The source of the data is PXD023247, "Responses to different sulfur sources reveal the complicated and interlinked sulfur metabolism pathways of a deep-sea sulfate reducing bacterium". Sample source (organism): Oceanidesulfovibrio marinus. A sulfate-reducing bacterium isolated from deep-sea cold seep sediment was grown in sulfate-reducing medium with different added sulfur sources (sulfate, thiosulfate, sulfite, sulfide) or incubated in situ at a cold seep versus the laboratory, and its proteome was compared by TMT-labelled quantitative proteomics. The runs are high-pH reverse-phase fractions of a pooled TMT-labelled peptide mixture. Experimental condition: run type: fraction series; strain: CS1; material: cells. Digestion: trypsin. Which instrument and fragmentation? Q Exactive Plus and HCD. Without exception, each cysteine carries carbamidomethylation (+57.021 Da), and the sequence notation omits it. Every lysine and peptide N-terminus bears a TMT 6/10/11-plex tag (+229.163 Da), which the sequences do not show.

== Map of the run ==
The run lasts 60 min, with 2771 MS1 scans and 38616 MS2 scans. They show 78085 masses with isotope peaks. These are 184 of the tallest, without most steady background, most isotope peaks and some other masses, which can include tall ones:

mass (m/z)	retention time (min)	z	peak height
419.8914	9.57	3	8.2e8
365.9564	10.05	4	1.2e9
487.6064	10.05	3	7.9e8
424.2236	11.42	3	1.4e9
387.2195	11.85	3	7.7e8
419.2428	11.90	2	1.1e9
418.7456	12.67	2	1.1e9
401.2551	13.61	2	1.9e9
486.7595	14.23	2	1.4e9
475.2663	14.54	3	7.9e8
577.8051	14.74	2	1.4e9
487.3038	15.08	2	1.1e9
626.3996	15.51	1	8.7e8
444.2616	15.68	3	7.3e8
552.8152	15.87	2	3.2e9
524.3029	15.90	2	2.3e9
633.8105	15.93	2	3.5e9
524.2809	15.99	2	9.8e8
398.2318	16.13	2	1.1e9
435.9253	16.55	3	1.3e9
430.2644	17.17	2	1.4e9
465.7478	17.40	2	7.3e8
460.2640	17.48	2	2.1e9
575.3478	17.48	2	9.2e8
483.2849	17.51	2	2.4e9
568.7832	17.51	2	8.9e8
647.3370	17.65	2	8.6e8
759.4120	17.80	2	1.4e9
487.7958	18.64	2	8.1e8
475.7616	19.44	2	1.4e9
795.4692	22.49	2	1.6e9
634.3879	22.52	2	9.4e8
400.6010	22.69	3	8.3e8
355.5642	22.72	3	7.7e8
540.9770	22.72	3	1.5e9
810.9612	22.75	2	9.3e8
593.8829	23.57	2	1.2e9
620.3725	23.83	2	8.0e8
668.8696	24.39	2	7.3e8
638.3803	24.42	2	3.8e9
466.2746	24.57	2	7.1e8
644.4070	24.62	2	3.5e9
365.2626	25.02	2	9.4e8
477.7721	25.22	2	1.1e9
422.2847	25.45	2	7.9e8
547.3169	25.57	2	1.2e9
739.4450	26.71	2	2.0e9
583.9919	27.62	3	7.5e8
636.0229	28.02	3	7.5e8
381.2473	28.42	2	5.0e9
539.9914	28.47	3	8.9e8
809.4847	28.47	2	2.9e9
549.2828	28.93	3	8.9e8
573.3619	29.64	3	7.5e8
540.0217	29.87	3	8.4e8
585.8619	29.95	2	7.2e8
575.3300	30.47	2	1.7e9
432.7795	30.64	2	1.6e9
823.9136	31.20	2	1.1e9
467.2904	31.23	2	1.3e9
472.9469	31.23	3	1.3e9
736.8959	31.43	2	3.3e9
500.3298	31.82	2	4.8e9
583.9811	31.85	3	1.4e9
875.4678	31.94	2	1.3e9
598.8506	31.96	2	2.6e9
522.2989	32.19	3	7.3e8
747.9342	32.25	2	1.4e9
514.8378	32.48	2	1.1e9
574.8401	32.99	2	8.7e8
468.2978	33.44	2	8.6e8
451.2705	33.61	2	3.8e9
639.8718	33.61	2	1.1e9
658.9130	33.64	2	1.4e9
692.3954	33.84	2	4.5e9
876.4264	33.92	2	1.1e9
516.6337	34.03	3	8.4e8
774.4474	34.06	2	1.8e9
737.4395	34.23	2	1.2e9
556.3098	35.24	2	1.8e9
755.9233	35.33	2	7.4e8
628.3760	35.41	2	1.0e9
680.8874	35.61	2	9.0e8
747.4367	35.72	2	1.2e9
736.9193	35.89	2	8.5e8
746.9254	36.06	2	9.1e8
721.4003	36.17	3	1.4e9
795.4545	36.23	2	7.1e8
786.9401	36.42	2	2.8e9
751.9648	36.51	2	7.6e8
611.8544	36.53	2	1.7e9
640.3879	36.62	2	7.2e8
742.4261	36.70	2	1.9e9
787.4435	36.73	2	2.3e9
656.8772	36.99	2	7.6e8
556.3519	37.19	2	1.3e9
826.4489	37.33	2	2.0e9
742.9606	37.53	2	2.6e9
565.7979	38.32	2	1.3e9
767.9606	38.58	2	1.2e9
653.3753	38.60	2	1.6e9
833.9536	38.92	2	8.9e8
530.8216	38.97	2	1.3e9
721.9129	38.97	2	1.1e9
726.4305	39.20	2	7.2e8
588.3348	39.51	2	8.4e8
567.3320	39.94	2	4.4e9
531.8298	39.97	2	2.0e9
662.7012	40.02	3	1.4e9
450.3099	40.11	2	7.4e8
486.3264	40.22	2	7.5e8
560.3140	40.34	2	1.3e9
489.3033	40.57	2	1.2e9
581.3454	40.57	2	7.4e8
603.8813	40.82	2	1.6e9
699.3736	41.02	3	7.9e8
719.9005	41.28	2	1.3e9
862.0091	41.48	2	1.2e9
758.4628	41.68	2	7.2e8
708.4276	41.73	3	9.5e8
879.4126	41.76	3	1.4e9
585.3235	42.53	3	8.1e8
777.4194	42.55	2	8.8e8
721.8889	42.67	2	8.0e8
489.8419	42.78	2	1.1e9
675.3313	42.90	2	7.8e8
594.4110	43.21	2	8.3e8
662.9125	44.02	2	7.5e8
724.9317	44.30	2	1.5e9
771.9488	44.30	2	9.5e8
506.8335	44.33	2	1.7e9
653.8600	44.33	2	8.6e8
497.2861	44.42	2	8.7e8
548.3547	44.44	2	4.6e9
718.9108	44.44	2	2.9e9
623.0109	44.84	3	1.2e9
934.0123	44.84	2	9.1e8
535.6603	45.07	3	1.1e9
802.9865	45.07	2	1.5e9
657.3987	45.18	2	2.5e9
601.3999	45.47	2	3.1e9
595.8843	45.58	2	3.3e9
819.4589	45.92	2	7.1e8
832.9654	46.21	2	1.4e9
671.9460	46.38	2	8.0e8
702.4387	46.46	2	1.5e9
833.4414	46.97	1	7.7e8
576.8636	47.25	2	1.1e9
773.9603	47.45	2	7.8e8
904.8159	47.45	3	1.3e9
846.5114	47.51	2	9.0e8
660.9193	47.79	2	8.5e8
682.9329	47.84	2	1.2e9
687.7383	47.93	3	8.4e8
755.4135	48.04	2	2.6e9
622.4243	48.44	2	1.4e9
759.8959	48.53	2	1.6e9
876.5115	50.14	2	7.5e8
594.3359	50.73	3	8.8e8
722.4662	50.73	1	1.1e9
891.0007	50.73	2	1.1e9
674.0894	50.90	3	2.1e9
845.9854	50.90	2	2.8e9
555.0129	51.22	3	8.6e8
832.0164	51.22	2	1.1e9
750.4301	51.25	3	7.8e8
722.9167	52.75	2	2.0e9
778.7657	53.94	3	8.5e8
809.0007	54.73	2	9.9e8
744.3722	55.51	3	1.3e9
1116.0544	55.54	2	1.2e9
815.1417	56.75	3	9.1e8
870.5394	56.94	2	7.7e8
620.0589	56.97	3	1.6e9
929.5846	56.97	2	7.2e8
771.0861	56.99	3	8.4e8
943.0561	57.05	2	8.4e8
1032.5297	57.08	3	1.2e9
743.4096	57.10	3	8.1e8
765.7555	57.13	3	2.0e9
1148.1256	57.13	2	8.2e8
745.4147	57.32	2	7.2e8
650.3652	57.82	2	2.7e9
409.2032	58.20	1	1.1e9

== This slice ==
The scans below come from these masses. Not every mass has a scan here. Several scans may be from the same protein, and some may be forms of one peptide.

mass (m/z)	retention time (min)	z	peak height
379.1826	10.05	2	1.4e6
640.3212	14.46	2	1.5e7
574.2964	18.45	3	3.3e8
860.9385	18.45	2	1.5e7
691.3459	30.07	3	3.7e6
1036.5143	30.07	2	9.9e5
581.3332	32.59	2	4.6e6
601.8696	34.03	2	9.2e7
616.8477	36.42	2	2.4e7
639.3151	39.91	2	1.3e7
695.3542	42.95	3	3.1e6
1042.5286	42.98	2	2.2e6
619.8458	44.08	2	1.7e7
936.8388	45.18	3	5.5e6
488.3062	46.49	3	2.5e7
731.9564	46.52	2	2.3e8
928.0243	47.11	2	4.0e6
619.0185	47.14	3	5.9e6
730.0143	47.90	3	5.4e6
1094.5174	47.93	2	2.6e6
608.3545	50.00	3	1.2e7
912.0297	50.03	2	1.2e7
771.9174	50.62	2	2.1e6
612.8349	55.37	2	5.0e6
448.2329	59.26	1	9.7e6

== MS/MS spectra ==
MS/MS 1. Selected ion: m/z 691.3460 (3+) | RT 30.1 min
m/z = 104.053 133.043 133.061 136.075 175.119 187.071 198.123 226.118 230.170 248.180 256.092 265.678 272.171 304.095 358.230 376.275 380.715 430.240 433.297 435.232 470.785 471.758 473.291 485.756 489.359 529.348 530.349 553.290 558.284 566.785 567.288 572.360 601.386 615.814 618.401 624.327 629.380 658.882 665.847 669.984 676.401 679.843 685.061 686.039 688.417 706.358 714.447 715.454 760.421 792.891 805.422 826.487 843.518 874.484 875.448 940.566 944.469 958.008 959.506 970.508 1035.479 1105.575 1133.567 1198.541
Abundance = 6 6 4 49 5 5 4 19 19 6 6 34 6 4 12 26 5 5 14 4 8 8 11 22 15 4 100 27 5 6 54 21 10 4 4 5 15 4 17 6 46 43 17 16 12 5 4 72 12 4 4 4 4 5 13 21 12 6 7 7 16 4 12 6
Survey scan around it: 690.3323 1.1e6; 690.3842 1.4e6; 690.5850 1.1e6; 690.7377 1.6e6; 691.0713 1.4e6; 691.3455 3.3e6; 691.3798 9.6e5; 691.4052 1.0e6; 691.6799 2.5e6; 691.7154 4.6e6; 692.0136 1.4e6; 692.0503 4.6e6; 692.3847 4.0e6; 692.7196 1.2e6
ID: GSVVGMDCYGESAPGK
Confidence: 99%
Source protein: Transketolase (tkt, A0A6P1ZK50)
Peaks accounted for: 104.05 imm M | 133.04 imm C(cam) | 136.08 imm Y | 226.12 int. APG | 230.17 cleaved tag | 265.68 y3++ | 304.10 int. GMD | 376.28 y1 | 433.30 y2 | 473.29 b3 | 530.35 y3 | 572.36 b4 | 601.39 y4 | 629.38 b5 | 688.42 y5 | 760.42 b6 | 874.48 y7 | 875.45 b7 | 1035.48 b8 | 1198.54 b9

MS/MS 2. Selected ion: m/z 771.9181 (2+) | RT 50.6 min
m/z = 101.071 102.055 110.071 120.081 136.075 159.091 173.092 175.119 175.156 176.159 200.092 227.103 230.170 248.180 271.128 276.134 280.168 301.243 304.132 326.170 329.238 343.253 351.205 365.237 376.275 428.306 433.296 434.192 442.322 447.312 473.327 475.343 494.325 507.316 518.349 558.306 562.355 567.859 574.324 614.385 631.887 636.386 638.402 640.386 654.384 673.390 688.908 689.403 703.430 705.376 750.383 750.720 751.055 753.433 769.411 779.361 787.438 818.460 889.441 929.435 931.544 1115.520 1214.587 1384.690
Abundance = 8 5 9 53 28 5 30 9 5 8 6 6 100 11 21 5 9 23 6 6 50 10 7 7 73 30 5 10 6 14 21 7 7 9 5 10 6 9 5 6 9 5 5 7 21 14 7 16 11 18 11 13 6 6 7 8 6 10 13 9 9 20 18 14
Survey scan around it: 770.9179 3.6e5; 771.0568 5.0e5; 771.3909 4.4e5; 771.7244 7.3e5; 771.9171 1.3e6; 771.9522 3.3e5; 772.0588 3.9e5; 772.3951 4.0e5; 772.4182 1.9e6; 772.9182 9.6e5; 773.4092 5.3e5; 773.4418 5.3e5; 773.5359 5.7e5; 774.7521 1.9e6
ID: VVWCDFMK
Confidence: 99%
Source protein: Transketolase (tkt, A0A6P1ZK50)
Peaks accounted for: 120.08 imm F | 159.09 imm W | 230.17 cleaved tag | 301.24 a1 | 329.24 b1 | 376.28 y1 | 428.31 b2 | 507.32 y2 | 614.39 b3 | 654.38 y3 | 769.41 y4 | 889.44 b5 | 929.44 y5 | 1115.52 y6 | 1214.59 y7

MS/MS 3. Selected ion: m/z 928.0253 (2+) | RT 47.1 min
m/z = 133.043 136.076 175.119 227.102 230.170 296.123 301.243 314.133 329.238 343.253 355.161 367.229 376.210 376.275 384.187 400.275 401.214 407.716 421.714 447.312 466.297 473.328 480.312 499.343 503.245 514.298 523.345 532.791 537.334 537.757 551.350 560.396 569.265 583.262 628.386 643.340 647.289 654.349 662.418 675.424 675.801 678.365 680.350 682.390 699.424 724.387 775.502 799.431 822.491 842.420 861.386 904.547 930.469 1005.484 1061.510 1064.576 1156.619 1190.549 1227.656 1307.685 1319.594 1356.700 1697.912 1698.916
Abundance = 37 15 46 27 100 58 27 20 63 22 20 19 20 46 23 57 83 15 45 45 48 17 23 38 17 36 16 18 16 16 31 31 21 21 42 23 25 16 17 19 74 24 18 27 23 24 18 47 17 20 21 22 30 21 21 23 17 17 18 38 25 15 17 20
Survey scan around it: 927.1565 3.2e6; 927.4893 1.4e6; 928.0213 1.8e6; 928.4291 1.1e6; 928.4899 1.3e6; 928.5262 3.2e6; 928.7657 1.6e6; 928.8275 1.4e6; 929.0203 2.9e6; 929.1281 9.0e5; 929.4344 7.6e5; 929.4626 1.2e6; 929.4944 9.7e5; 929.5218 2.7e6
ID: VAVEAGSTGLW[Dioxidation]FK
Confidence: 90%
Source protein: Transketolase (tkt, A0A6P1ZK50)
Peaks accounted for: 230.17 cleaved tag | 301.24 a1 | 329.24 b1 | 376.28 y1 | 400.28 b2 | 499.34 b3 | 523.35 y2 | 628.39 b4 | 699.42 b5 | 724.39 y3-NH3 | 1156.62 y8 | 1227.66 y9 | 1356.70 y10

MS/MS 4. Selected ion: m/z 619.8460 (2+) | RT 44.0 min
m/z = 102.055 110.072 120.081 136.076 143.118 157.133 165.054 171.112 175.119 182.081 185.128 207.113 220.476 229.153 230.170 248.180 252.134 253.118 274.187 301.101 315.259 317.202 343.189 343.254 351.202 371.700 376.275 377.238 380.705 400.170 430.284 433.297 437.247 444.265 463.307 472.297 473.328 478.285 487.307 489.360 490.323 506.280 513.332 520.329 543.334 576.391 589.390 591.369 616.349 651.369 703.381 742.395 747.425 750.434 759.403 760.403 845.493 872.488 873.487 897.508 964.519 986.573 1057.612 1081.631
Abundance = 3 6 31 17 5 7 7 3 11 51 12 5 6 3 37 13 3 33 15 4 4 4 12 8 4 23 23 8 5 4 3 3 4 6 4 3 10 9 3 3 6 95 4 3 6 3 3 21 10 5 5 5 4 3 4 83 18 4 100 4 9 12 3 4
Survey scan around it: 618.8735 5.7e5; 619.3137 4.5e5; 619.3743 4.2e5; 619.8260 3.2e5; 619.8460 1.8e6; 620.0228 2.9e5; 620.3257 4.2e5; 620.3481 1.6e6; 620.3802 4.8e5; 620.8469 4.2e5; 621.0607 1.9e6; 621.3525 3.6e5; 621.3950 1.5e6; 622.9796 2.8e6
ID: SLGESGLIAY
Confidence: 99%
Source protein: Polysaccharide biosynthesis enzyme WcbI domain-containing protein (DQK91_13540, A0A6P1ZF98)
Peaks accounted for: 102.06 imm E | 136.08 imm Y | 182.08 y1 | 230.17 cleaved tag | 253.12 y2 | 317.20 b1 | 430.28 b2 | 487.31 b3 | 616.35 b4 | 703.38 b5 | 742.40 b6-H2O | 760.40 b6 | 845.49 a7 | 873.49 b7 | 986.57 b8 | 1057.61 b9

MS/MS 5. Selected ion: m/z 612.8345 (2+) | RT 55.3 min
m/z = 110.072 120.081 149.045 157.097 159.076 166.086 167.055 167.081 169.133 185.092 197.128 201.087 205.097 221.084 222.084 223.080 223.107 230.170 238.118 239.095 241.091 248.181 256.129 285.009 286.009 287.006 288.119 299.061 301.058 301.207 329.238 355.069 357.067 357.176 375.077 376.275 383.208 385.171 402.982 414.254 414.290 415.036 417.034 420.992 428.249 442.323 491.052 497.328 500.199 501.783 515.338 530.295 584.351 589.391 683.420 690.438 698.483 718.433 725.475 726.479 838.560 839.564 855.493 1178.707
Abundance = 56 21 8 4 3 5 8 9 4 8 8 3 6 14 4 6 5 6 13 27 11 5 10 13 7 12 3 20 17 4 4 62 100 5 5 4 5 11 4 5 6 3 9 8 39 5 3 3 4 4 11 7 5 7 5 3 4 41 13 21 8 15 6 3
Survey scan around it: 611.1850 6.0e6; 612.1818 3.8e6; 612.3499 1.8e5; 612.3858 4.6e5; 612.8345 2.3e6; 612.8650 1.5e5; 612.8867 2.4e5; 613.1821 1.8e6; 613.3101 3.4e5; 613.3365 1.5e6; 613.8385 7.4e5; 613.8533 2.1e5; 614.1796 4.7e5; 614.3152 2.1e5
ID: VLFEHFGF
Confidence: 99%
Source protein: Transketolase (tkt, A0A6P1ZK50)
Peaks accounted for: 110.07 imm H | 120.08 imm F | 166.09 y1 | 205.10 y2-H2O | 223.11 y2 | 230.17 cleaved tag | 329.24 b1 | 428.25 b5++ | 442.32 b2 | 501.78 b6++ | 530.30 b7++ | 589.39 b3 | 690.44 a4 | 718.43 b4 | 855.49 b5

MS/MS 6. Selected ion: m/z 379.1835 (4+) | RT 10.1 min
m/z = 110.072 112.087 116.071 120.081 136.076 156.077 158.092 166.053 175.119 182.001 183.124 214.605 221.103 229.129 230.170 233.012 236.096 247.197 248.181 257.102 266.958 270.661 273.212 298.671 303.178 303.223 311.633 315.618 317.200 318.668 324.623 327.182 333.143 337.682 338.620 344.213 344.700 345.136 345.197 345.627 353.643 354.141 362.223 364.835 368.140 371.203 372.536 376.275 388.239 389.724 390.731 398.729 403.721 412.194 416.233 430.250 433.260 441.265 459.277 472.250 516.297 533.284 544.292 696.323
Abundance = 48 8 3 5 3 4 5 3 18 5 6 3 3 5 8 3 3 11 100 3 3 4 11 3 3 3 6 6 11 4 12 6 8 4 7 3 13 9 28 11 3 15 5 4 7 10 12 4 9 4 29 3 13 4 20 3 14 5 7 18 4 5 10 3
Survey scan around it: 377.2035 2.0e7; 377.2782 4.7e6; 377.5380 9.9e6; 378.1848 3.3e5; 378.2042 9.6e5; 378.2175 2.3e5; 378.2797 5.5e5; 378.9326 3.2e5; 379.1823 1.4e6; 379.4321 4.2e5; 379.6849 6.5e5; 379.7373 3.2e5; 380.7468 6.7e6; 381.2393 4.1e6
ID: no peptide assigned

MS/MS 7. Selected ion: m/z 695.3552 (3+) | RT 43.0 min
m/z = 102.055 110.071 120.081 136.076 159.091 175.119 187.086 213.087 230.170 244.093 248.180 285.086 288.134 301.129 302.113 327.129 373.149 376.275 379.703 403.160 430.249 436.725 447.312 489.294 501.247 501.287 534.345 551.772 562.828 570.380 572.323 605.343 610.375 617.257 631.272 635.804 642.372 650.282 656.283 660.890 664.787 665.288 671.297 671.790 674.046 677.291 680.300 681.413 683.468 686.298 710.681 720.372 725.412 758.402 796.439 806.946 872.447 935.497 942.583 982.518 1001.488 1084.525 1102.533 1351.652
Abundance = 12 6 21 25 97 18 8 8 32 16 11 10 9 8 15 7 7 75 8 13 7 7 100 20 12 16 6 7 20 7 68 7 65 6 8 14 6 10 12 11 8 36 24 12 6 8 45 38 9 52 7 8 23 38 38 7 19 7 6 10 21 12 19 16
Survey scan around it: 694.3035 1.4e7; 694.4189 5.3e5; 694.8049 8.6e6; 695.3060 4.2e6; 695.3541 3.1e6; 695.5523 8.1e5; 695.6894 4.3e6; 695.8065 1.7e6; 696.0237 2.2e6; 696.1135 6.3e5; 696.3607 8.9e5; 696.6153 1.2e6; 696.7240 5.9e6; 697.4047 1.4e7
ID: AEAAWNETWDAYAK
Confidence: 99%
Source protein: Transketolase (tkt, A0A6P1ZK50)
Peaks accounted for: 102.06 imm E | 136.08 imm Y | 159.09 imm W | 230.17 cleaved tag | 244.09 int. NE | 288.13 int. TW | 301.13 int. WN | 302.11 int. WD | 373.15 int. WDA | 376.28 y1 | 403.16 int. TWD | 430.25 b2 | 447.31 y2 | 501.29 b3 | 572.32 b4 | 610.38 y3 | 681.41 y4 | 758.40 b5 | 796.44 y5 | 872.45 b6 | 982.52 y6 | 1001.49 b7 | 1084.53 b8-H2O | 1102.53 b8

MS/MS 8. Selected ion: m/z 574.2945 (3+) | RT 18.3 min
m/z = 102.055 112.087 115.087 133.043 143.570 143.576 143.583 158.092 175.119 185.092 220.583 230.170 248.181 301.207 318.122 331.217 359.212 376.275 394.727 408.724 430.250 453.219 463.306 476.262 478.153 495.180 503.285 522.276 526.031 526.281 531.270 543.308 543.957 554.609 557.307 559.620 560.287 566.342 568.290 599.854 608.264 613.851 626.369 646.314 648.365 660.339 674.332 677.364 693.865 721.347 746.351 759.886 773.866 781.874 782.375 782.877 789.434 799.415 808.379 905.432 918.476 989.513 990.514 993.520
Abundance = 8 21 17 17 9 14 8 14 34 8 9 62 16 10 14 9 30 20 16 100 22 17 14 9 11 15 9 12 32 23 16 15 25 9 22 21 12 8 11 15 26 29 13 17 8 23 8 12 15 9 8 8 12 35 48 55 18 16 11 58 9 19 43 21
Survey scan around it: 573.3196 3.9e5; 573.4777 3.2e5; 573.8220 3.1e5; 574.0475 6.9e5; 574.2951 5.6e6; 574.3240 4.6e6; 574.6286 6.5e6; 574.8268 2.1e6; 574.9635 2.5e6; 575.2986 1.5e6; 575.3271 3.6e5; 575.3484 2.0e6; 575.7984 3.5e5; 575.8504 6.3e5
ID: AETERPSIICCR
Confidence: 99%
Source protein: Transketolase (tkt, A0A6P1ZK50)
Peaks accounted for: 102.06 imm E | 112.09 imm R-NH3 | 133.04 imm C(cam) | 158.09 y1-NH3 | 175.12 y1 | 230.17 cleaved tag | 301.21 b1 | 318.12 y2-NH3 | 408.72 b5++ | 430.25 b2 | 453.22 y7++ | 478.15 y3-NH3 | 495.18 y3 | 531.27 y8++ | 557.31 b8++ | 568.29 p-H2O+++ | 608.26 y4 | 613.85 b9++ | 646.31 y10++ | 660.34 b4 | 693.87 b10++ | 721.35 y5 | 799.42 b5-NH3 | 808.38 y6 | 905.43 y7

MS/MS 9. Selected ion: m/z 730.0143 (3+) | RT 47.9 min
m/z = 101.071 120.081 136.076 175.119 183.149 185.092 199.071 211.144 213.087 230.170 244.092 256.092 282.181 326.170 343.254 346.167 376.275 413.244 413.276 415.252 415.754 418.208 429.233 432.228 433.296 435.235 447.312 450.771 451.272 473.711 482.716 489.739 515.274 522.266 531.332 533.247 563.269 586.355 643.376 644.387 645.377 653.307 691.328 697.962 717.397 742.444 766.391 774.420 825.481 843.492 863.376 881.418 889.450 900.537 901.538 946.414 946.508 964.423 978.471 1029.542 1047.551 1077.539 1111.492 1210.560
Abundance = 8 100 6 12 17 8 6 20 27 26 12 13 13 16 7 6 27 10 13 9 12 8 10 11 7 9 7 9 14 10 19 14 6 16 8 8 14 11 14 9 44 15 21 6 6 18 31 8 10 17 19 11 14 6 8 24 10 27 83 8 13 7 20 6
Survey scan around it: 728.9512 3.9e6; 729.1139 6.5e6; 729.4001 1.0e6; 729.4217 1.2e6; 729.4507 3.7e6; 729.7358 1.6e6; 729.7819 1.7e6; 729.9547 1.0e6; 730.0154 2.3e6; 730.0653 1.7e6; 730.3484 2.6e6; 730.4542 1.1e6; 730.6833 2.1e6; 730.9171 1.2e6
ID: SDMQGDTFVPDLMSPYR
Confidence: 99%
Source protein: Mechanosensitive ion channel family protein (E8L03_19340, A0ABX6NMJ6)
Peaks accounted for: 101.07 imm Q | 120.08 imm F | 136.08 imm Y | 175.12 y1 | 185.09 int. SP | 213.09 int. PD | 230.17 cleaved tag | 326.17 int. PDL | 418.21 y3-NH3 | 432.23 b2 | 435.24 y3 | 489.74 y8++ | 522.27 y4 | 563.27 b3 | 653.31 y5 | 691.33 b4 | 766.39 y6 | 863.38 b6 | 881.42 y7 | 946.41 b7-H2O | 964.42 b7 | 978.47 y8 | 1077.54 y9 | 1111.49 b8 | 1210.56 b9

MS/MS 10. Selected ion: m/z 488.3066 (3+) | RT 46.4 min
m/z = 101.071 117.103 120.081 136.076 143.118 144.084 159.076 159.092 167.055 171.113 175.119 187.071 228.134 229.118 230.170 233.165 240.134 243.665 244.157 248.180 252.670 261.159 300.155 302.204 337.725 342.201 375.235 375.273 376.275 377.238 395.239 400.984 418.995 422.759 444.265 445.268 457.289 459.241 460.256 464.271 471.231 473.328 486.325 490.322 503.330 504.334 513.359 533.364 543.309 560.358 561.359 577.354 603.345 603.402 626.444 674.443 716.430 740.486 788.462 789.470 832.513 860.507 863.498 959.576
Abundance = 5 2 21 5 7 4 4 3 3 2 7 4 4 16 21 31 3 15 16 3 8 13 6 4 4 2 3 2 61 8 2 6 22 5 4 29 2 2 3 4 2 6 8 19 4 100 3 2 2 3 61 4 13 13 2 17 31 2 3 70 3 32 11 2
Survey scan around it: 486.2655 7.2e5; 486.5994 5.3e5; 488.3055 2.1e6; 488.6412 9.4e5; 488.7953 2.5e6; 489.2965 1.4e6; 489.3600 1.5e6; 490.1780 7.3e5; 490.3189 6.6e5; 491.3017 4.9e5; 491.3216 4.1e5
ID: FLAIDAVQK
Confidence: 99%
Source protein: Transketolase (tkt, A0A6P1ZK50)
Peaks accounted for: 101.07 imm Q | 120.08 imm F | 143.12 int. AV-CO | 159.08 int. DA-CO | 171.11 int. AV | 187.07 int. DA | 228.13 int. VQ | 229.12 int. ID | 230.17 cleaved tag | 244.16 y2-NH3++ | 252.67 y2++ | 300.16 int. AID | 302.20 y3++ | 337.73 y4++ | 376.28 y1 | 377.24 b1 | 395.24 y5++ | 486.33 y2-H2O | 490.32 b2 | 504.33 y2 | 533.36 a3 | 561.36 b3 | 603.40 y3 | 674.44 b4 | 789.47 b5 | 832.51 a6 | 860.51 b6 | 959.58 b7

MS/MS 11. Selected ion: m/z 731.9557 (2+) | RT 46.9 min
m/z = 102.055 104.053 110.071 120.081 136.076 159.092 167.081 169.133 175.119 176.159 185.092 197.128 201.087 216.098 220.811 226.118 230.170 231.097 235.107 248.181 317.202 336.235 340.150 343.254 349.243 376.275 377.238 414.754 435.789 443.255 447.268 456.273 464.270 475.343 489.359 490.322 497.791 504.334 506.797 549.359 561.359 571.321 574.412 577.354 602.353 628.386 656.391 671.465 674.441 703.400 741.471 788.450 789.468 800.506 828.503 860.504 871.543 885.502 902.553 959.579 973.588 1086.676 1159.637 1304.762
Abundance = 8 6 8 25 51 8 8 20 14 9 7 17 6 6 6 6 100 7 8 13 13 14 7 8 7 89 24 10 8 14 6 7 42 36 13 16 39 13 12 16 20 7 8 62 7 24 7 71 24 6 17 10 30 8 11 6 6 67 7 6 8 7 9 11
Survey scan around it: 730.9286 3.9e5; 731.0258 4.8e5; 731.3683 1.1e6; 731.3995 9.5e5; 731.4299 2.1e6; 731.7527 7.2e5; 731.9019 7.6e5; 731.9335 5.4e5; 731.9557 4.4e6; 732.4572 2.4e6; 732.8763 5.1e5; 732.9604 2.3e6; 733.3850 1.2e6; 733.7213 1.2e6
The same neutral mass as scan 10, in a different charge state and at about the same time. The peaks in common include scan 10's b2, b3, b4, b5, b6, b7, y1 and y2.
ID: FLAIDAVQK
Confidence: 99%
Source protein: Transketolase (tkt, A0A6P1ZK50)
Peaks accounted for: 120.08 imm F | 230.17 cleaved tag | 349.24 a1 | 376.28 y1 | 377.24 b1 | 490.32 b2 | 504.33 y2 | 561.36 b3 | 674.44 b4 | 789.47 b5 | 860.50 b6 | 902.55 y6 | 959.58 b7 | 973.59 y7 | 1086.68 y8
Looks chimeric with: IVADLSTTEYAEPVVK, 3+, precursor 731.75. Ions: 475.34 y2 | 574.41 y3 | 628.39 b4 | 671.47 y4 | 741.47 b5 | 800.51 y5 | 828.50 b6 | 871.54 y6 | 1159.64 b9

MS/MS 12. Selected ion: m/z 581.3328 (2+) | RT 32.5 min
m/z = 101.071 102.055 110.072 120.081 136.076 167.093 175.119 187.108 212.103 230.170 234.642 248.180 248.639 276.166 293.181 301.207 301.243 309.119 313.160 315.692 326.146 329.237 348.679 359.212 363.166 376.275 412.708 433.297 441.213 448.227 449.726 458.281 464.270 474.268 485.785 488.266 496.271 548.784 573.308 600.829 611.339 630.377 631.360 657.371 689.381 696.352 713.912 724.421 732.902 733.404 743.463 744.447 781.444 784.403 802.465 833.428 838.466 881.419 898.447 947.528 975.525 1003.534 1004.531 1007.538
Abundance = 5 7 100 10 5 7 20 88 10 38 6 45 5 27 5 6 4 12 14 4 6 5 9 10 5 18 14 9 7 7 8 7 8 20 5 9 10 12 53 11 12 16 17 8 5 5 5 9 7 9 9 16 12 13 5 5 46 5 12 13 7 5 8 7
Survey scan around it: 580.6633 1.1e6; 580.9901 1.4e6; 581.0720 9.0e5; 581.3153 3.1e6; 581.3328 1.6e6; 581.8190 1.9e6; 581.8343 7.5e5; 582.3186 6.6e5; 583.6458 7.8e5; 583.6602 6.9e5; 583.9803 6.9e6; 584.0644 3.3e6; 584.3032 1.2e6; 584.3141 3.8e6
ID: VSSWLANR
Confidence: 90%
Source protein: Mechanosensitive ion channel family protein (E8L03_19340, A0ABX6NMJ6)
Peaks accounted for: 175.12 y1 | 230.17 cleaved tag | 301.24 a1 | 329.24 b1 | 689.38 b4 | 802.47 b5 | 833.43 y7

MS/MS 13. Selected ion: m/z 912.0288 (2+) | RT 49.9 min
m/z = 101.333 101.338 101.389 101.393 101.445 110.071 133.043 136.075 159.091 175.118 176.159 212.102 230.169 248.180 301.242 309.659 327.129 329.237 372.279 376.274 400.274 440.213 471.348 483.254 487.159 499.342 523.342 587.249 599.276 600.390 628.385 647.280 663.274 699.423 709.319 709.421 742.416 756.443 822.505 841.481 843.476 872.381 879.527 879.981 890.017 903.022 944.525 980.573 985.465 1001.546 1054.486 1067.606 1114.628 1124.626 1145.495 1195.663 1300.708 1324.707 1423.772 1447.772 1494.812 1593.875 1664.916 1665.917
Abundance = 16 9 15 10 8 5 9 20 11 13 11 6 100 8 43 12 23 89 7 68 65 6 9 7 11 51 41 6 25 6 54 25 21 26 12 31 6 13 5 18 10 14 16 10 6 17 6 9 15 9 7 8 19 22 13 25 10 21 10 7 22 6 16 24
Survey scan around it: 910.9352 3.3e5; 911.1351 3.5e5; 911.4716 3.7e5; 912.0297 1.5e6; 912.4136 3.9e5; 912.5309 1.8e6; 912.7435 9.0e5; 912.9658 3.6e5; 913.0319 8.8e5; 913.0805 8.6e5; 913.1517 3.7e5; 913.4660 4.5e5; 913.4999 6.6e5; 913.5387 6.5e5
Relative to scan 3, this peptide measures about 31.99 Da lighter. Recurring here: that scan's b1, b2, b3, b4, b5, y1 and y2. Shifted by that mass: scan 3's y8 to 1124.63, y9 to 1195.66, y10 to 1324.71.
ID: VAVEAGSTGLWFK
Confidence: 99%
Source protein: Transketolase (tkt, A0A6P1ZK50)
Peaks accounted for: 159.09 imm W | 230.17 cleaved tag | 301.24 a1 | 329.24 b1 | 372.28 a2 | 376.27 y1 | 400.27 b2 | 471.35 a3 | 499.34 b3 | 523.34 y2 | 600.39 a4 | 628.39 b4 | 699.42 b5 | 709.42 y3 | 756.44 b6 | 822.51 y4 | 843.48 b7 | 879.53 y5 | 903.02 p-H2O++ | 944.53 b8 | 980.57 y6 | 1001.55 b9 | 1067.61 y7 | 1114.63 b10 | 1124.63 y8 | 1195.66 y9 | 1300.71 b11 | 1324.71 y10 | 1423.77 y11 | 1447.77 b12 | 1494.81 y12

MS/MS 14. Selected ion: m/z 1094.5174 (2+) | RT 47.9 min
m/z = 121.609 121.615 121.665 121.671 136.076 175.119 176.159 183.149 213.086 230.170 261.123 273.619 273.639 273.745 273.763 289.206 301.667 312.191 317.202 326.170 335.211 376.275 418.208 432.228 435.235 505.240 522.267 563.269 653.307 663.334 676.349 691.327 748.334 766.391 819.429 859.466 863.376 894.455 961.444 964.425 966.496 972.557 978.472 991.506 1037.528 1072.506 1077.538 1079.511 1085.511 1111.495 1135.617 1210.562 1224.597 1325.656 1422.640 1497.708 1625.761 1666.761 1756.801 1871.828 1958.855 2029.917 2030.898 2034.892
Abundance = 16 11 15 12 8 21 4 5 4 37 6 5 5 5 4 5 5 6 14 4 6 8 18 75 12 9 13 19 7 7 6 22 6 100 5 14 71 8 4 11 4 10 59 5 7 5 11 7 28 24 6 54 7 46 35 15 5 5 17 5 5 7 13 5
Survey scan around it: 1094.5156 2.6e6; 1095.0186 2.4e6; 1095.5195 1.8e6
Same neutral mass as scan 9, in a different charge state and at about the same time. Recurring here: that scan's b9, y1, y3, y4, y5, y6, y8 and y9.
ID: SDMQGDTFVPDLMSPYR
Confidence: 99%
Source protein: Mechanosensitive ion channel family protein (E8L03_19340, A0ABX6NMJ6)
Peaks accounted for: 136.08 imm Y | 175.12 y1 | 213.09 int. PD | 230.17 cleaved tag | 261.12 int. PY | 289.21 a1 | 317.20 b1 | 326.17 int. PDL | 418.21 y3-NH3 | 432.23 b2 | 435.24 y3 | 505.24 y4-NH3 | 522.27 y4 | 563.27 b3 | 653.31 y5 | 663.33 y11++ | 691.33 b4 | 766.39 y6 | 863.38 b6 | 961.44 y8-NH3 | 964.43 b7 | 978.47 y8 | 1077.54 y9 | 1085.51 p-H2O++ | 1111.50 b8 | 1210.56 b9 | 1224.60 y10 | 1325.66 y11 | 1422.64 b11 | 1497.71 y13 | 1625.76 y14 | 1666.76 b13 | 1756.80 y15 | 1871.83 y16

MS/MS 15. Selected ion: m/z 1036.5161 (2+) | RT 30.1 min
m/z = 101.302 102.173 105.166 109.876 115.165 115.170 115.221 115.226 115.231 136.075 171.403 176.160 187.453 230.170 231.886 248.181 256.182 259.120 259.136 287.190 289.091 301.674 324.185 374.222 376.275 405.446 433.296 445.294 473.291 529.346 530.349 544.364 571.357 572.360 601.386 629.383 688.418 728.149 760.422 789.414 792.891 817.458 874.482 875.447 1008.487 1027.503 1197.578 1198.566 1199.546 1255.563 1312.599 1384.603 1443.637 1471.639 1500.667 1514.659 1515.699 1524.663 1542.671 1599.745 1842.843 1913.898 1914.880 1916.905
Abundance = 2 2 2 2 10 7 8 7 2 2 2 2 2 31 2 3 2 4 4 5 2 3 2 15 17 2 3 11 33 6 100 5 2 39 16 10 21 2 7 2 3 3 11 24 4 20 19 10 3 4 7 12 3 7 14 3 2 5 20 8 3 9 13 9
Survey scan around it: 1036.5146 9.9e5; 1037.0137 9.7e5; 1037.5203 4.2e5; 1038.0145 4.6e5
The same neutral mass as scan 1, at another charge and at about the same time. Recurring here: that scan's b6, b7, y1, y2, y3, y4, y5 and y7.
ID: GSVVGMDCYGESAPGK
Confidence: 99%
Source protein: Transketolase (tkt, A0A6P1ZK50)
Peaks accounted for: 136.08 imm Y | 230.17 cleaved tag | 287.19 b1 | 374.22 b2 | 376.28 y1 | 433.30 y2 | 445.29 a3 | 473.29 b3 | 530.35 y3 | 544.36 a4 | 572.36 b4 | 601.39 y4 | 629.38 b5 | 688.42 y5 | 760.42 b6 | 817.46 y6 | 874.48 y7 | 875.45 b7 | 1027.50 p-H2O++ | 1197.58 y9 | 1255.56 b10 | 1312.60 y10 | 1384.60 b11 | 1443.64 y11 | 1471.64 b12 | 1500.67 y12 | 1524.66 b13-H2O | 1542.67 b13 | 1599.75 y13

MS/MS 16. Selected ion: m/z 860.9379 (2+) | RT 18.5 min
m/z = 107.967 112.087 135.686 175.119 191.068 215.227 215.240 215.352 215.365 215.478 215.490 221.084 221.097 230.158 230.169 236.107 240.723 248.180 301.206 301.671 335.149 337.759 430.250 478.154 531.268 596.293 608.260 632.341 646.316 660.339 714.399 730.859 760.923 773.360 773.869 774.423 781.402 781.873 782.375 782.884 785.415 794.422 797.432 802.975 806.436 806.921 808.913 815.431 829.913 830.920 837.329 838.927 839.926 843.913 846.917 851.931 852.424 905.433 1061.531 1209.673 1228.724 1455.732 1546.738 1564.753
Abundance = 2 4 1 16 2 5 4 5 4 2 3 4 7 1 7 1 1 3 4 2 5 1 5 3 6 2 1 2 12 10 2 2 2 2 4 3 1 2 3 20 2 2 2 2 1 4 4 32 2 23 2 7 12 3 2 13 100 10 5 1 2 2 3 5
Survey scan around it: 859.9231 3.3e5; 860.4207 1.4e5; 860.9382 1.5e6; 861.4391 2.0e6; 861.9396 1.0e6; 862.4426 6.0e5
The same neutral mass as scan 8, at another charge and at about the same time. The peaks in common include that scan's b1, b2, b4, y1, y4, y7, y8++ and y10++.
ID: AETERPSIICCR
Confidence: 98%
Source protein: Transketolase (tkt, A0A6P1ZK50)
Peaks accounted for: 112.09 imm R-NH3 | 175.12 y1 | 230.17 cleaved tag | 301.21 b1 | 335.15 y2 | 430.25 b2 | 478.15 y3-NH3 | 531.27 y8++ | 608.26 y4 | 632.34 a4 | 646.32 y10++ | 660.34 b4 | 773.87 b11++ | 851.93 p-H2O++ | 852.42 p-NH3++ | 905.43 y7 | 1061.53 y8 | 1209.67 b9-NH3 | 1546.74 b11

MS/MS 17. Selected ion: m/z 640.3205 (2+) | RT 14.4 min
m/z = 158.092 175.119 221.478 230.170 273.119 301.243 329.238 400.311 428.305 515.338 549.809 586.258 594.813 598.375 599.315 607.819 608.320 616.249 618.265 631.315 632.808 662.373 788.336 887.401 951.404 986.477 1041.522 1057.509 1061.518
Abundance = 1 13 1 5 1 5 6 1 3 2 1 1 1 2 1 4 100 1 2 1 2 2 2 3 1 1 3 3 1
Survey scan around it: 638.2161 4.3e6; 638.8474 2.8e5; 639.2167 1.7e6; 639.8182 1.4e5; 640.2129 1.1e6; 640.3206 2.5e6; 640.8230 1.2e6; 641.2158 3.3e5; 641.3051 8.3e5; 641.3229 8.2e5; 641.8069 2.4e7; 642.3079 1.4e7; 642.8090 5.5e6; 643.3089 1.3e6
ID: VVSM[Oxidation]PCADR
Confidence: 99%
Source protein: Transketolase (tkt, A0A6P1ZK50)
Peaks accounted for: 158.09 y1-NH3 | 175.12 y1 | 230.17 cleaved tag | 273.12 y2-NH3 | 301.24 a1 | 329.24 b1 | 400.31 a2 | 428.31 b2 | 515.34 b3 | 598.38 b4-CH4SO | 608.32 p-CH4SO++ | 618.27 y5 | 631.32 p-H2O++ | 662.37 b4 | 788.34 y7-CH4SO | 887.40 y8-CH4SO | 951.40 y8 | 1041.52 b8-CH4SO

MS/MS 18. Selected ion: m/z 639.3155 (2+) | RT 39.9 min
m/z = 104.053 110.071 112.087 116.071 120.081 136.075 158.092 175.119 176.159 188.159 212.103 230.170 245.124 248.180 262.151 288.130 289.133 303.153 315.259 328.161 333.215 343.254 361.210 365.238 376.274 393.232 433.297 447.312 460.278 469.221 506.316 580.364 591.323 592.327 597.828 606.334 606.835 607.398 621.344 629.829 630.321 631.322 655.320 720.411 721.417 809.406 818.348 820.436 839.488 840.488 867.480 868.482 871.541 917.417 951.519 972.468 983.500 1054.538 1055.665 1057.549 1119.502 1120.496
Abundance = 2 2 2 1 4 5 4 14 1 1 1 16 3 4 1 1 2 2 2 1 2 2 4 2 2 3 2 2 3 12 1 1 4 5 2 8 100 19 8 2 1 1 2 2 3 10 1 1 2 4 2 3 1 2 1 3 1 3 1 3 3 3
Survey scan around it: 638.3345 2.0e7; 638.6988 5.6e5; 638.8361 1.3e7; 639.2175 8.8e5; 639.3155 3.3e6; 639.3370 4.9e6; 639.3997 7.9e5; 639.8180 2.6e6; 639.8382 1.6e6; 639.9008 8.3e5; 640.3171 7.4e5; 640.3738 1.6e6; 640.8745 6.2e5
ID: MVFSDYMR
Confidence: 95%
Source protein: Transketolase (tkt, A0A6P1ZK50)
Peaks accounted for: 104.05 imm M | 112.09 imm R-NH3 | 120.08 imm F | 136.08 imm Y | 158.09 y1-NH3 | 175.12 y1 | 230.17 cleaved tag | 289.13 y2-NH3 | 333.22 a1 | 361.21 b1 | 460.28 b2 | 469.22 y3 | 809.41 b5 | 818.35 y6 | 917.42 y7 | 972.47 b6

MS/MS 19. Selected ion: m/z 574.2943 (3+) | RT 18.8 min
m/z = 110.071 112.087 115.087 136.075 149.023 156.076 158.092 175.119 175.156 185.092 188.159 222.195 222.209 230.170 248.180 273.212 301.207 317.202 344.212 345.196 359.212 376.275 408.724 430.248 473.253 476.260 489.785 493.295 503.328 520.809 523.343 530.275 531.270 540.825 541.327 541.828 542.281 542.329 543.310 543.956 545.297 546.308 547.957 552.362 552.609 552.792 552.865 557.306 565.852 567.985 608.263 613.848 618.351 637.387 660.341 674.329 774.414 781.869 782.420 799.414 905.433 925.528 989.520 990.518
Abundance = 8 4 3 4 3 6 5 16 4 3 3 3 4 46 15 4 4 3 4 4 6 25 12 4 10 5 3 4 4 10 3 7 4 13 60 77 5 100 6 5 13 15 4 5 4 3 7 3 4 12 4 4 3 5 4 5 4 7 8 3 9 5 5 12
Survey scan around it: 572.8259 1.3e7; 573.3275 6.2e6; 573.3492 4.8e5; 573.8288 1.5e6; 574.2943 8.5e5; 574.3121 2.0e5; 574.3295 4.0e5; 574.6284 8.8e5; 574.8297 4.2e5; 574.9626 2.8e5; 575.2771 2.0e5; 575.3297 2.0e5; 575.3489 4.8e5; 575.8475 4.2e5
The same neutral mass as scan 16, in a different charge state and at about the same time. The peaks in common include scan 16's b1, b2, b4, y1, y4, y7 and y8++.
ID: AETERPSIICCR
Confidence: 90%
Source protein: Transketolase (tkt, A0A6P1ZK50)
Peaks accounted for: 112.09 imm R-NH3 | 158.09 y1-NH3 | 175.12 y1 | 230.17 cleaved tag | 273.21 a1 | 301.21 b1 | 408.72 b5++ | 430.25 b2 | 531.27 y8++ | 557.31 b8++ | 608.26 y4 | 613.85 b9++ | 660.34 b4 | 799.41 b5-NH3 | 905.43 y7

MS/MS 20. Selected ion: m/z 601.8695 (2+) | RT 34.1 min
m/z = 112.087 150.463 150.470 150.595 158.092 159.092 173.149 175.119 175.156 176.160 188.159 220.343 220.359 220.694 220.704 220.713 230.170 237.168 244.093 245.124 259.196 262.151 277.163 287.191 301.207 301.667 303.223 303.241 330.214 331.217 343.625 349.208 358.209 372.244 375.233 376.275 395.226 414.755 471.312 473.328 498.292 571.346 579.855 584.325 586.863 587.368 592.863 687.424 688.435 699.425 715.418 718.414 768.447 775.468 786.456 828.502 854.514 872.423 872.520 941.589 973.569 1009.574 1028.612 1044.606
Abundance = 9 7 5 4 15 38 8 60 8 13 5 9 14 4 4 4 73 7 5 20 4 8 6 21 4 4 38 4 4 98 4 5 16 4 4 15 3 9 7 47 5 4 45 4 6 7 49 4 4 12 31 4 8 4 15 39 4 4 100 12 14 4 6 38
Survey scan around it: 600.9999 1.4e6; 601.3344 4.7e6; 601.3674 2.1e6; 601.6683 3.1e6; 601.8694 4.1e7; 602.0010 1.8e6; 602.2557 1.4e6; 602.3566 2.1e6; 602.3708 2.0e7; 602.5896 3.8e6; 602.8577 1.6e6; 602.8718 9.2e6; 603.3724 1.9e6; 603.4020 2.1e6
ID: TPSSLLLSR
Confidence: 99%
Source protein: Transketolase (tkt, A0A6P1ZK50)
Peaks accounted for: 112.09 imm R-NH3 | 158.09 y1-NH3 | 175.12 y1 | 230.17 cleaved tag | 245.12 y2-NH3 | 262.15 y2 | 301.21 y5++ | 303.22 a1 | 331.22 b1 | 358.21 y3-NH3 | 375.23 y3 | 498.29 int. PSSLL | 584.33 b4-H2O | 592.86 p-H2O++ | 687.42 a5 | 688.44 y6 | 715.42 b5 | 775.47 y7 | 828.50 b6 | 854.51 y8-H2O | 872.52 y8 | 941.59 b7 | 1028.61 b8

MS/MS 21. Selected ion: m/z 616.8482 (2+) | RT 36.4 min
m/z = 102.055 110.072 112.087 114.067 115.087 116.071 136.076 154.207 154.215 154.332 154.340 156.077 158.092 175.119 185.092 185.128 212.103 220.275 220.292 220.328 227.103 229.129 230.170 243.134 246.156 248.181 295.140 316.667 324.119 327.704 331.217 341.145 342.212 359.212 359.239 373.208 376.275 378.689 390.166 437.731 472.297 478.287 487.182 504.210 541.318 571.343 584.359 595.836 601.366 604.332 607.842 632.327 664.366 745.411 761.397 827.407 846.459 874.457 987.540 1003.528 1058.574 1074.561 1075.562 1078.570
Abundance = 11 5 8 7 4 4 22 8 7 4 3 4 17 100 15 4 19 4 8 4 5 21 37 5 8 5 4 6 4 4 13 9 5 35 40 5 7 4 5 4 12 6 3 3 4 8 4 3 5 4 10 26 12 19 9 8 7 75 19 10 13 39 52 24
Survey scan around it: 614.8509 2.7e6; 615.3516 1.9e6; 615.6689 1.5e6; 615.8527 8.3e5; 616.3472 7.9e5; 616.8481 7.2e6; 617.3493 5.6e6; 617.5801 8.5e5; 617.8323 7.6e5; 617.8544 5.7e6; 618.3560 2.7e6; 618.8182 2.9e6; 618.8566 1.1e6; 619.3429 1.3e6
ID: ELCLEIAR
Confidence: 99%
Source protein: Polysaccharide biosynthesis enzyme WcbI domain-containing protein (DQK91_13540, A0A6P1ZF98)
Peaks accounted for: 102.06 imm E | 112.09 imm R-NH3 | 158.09 y1-NH3 | 175.12 y1 | 185.13 int. IA | 229.13 y2-NH3 | 230.17 cleaved tag | 243.13 int. LE | 246.16 y2 | 331.22 a1 | 342.21 y3-NH3 | 359.21 b1 | 359.24 y3 | 472.30 b2 | 601.37 y5 | 604.33 a3 | 607.84 p-H2O++ | 632.33 b3 | 745.41 b4 | 761.40 y6 | 846.46 a5 | 874.46 b5 | 987.54 b6 | 1058.57 b7

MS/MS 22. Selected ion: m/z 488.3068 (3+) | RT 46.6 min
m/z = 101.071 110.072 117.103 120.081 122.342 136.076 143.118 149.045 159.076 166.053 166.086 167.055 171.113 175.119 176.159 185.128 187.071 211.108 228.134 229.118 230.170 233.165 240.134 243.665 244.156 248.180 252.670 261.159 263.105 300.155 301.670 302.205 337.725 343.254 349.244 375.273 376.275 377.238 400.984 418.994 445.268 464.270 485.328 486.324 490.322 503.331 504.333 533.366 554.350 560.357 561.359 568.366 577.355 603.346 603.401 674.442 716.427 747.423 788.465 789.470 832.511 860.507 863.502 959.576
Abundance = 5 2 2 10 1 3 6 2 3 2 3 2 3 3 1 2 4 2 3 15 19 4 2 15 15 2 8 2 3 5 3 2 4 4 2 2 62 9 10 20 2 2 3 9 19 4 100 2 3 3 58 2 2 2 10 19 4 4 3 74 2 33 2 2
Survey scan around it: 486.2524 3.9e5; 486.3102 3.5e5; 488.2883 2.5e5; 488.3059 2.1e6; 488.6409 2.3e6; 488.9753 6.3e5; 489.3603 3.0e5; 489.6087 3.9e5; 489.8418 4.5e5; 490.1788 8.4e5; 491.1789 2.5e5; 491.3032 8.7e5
The same precursor as scan 10 and at about the same time. The peaks in common include scan 10's b6, b7, y1, y2, y2++, y3, y3++ and y4++.
ID: FLAIDAVQK
Confidence: 99%
Source protein: Transketolase (tkt, A0A6P1ZK50)
Peaks accounted for: 101.07 imm Q | 120.08 imm F | 143.12 int. AV-CO | 159.08 int. DA-CO | 171.11 int. AV | 185.13 int. LA | 187.07 int. DA | 228.13 int. VQ | 229.12 int. ID | 230.17 cleaved tag | 244.16 y2-NH3++ | 252.67 y2++ | 300.16 int. AID | 302.21 y3++ | 337.73 y4++ | 349.24 a1 | 376.28 y1 | 377.24 b1 | 486.32 y2-H2O | 490.32 b2 | 504.33 y2 | 533.37 a3 | 561.36 b3 | 603.40 y3 | 674.44 b4 | 789.47 b5 | 832.51 a6 | 860.51 b6 | 959.58 b7

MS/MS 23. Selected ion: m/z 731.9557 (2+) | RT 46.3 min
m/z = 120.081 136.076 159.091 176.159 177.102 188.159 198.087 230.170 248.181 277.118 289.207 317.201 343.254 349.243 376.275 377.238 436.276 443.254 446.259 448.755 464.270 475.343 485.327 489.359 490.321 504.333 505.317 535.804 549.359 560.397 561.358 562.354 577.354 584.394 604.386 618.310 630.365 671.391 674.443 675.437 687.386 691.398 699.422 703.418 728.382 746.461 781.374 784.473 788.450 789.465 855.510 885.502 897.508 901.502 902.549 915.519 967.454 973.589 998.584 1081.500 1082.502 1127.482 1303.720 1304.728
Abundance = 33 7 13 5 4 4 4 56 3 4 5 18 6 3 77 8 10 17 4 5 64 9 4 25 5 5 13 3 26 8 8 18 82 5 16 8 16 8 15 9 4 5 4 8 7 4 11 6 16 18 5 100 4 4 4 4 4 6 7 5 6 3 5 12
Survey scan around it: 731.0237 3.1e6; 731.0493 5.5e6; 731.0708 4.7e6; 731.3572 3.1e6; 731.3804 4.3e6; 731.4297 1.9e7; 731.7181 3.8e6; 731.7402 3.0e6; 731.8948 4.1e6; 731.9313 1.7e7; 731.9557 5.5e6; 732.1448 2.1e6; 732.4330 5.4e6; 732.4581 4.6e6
The same precursor as scan 11. Recurring here: scan 11's b2, b3, b4, b5, y1, y2, y6 and y7.
ID: FLAIDAVQK
Confidence: 99%
Source protein: Transketolase (tkt, A0A6P1ZK50)
Peaks accounted for: 120.08 imm F | 230.17 cleaved tag | 349.24 a1 | 376.28 y1 | 377.24 b1 | 490.32 b2 | 504.33 y2 | 561.36 b3 | 674.44 b4 | 789.47 b5 | 902.55 y6 | 973.59 y7
Looks chimeric with: SFIPPEWK, 2+, precursor 731.43. Ions: 464.27 b2 | 562.35 y2 | 577.35 b3 | 691.40 y3 | 788.45 y4 | 885.50 y5 | 998.58 y6

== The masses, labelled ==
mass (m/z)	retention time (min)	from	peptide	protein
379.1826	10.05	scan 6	unknown	-
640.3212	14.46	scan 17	VVSM[Oxidation]PCADR	tkt
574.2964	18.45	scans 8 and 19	AETERPSIICCR	tkt
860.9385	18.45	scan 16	AETERPSIICCR	tkt
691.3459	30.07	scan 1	GSVVGMDCYGESAPGK	tkt
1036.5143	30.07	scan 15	GSVVGMDCYGESAPGK	tkt
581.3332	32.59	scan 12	VSSWLANR	Mechanosensitive ion channel family protein (A0ABX6NMJ6)
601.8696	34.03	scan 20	TPSSLLLSR	tkt
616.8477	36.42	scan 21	ELCLEIAR	Polysaccharide biosynthesis enzyme WcbI domain-containing protein (A0A6P1ZF98)
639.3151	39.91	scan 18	MVFSDYMR	tkt
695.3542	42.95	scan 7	AEAAWNETWDAYAK	tkt
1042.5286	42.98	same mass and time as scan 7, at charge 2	AEAAWNETWDAYAK	tkt
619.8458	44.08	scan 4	SLGESGLIAY	Polysaccharide biosynthesis enzyme WcbI domain-containing protein (A0A6P1ZF98)
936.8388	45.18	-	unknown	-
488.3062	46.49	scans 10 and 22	FLAIDAVQK	tkt
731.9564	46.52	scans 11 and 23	FLAIDAVQK	tkt
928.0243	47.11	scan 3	VAVEAGSTGLW[Dioxidation]FK	tkt
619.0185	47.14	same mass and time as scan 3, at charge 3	VAVEAGSTGLW[Dioxidation]FK	tkt
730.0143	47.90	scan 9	SDMQGDTFVPDLMSPYR	Mechanosensitive ion channel family protein (A0ABX6NMJ6)
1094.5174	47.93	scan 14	SDMQGDTFVPDLMSPYR	Mechanosensitive ion channel family protein (A0ABX6NMJ6)
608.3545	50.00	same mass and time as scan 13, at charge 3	VAVEAGSTGLWFK	tkt
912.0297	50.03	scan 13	VAVEAGSTGLWFK	tkt
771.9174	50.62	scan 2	VVWCDFMK	tkt
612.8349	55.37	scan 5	VLFEHFGF	tkt
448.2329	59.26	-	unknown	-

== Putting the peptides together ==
- Scans 1, 2, 3, 5, 7, 8, 10, 11, 13, 15, 16, 17, 18, 19, 20, 22 and 23: 10 peptides of Transketolase (tkt, A0A6P1ZK50). These scans cover residues 16-24, 42-49, 236-247, 306-319, 439-446, 516-524, 585-593, 614-626 and 632-655 of its 670 residues.
- Scans 4 and 21: 2 peptides of Polysaccharide biosynthesis enzyme WcbI domain-containing protein (DQK91_13540, A0A6P1ZF98). These scans cover residues 183-190 and 260-269 of its 285 residues.
- Scans 9, 12 and 14: 2 peptides of Mechanosensitive ion channel family protein (E8L03_19340, A0ABX6NMJ6). These scans cover residues 171-187 and 361-368 of its 697 residues.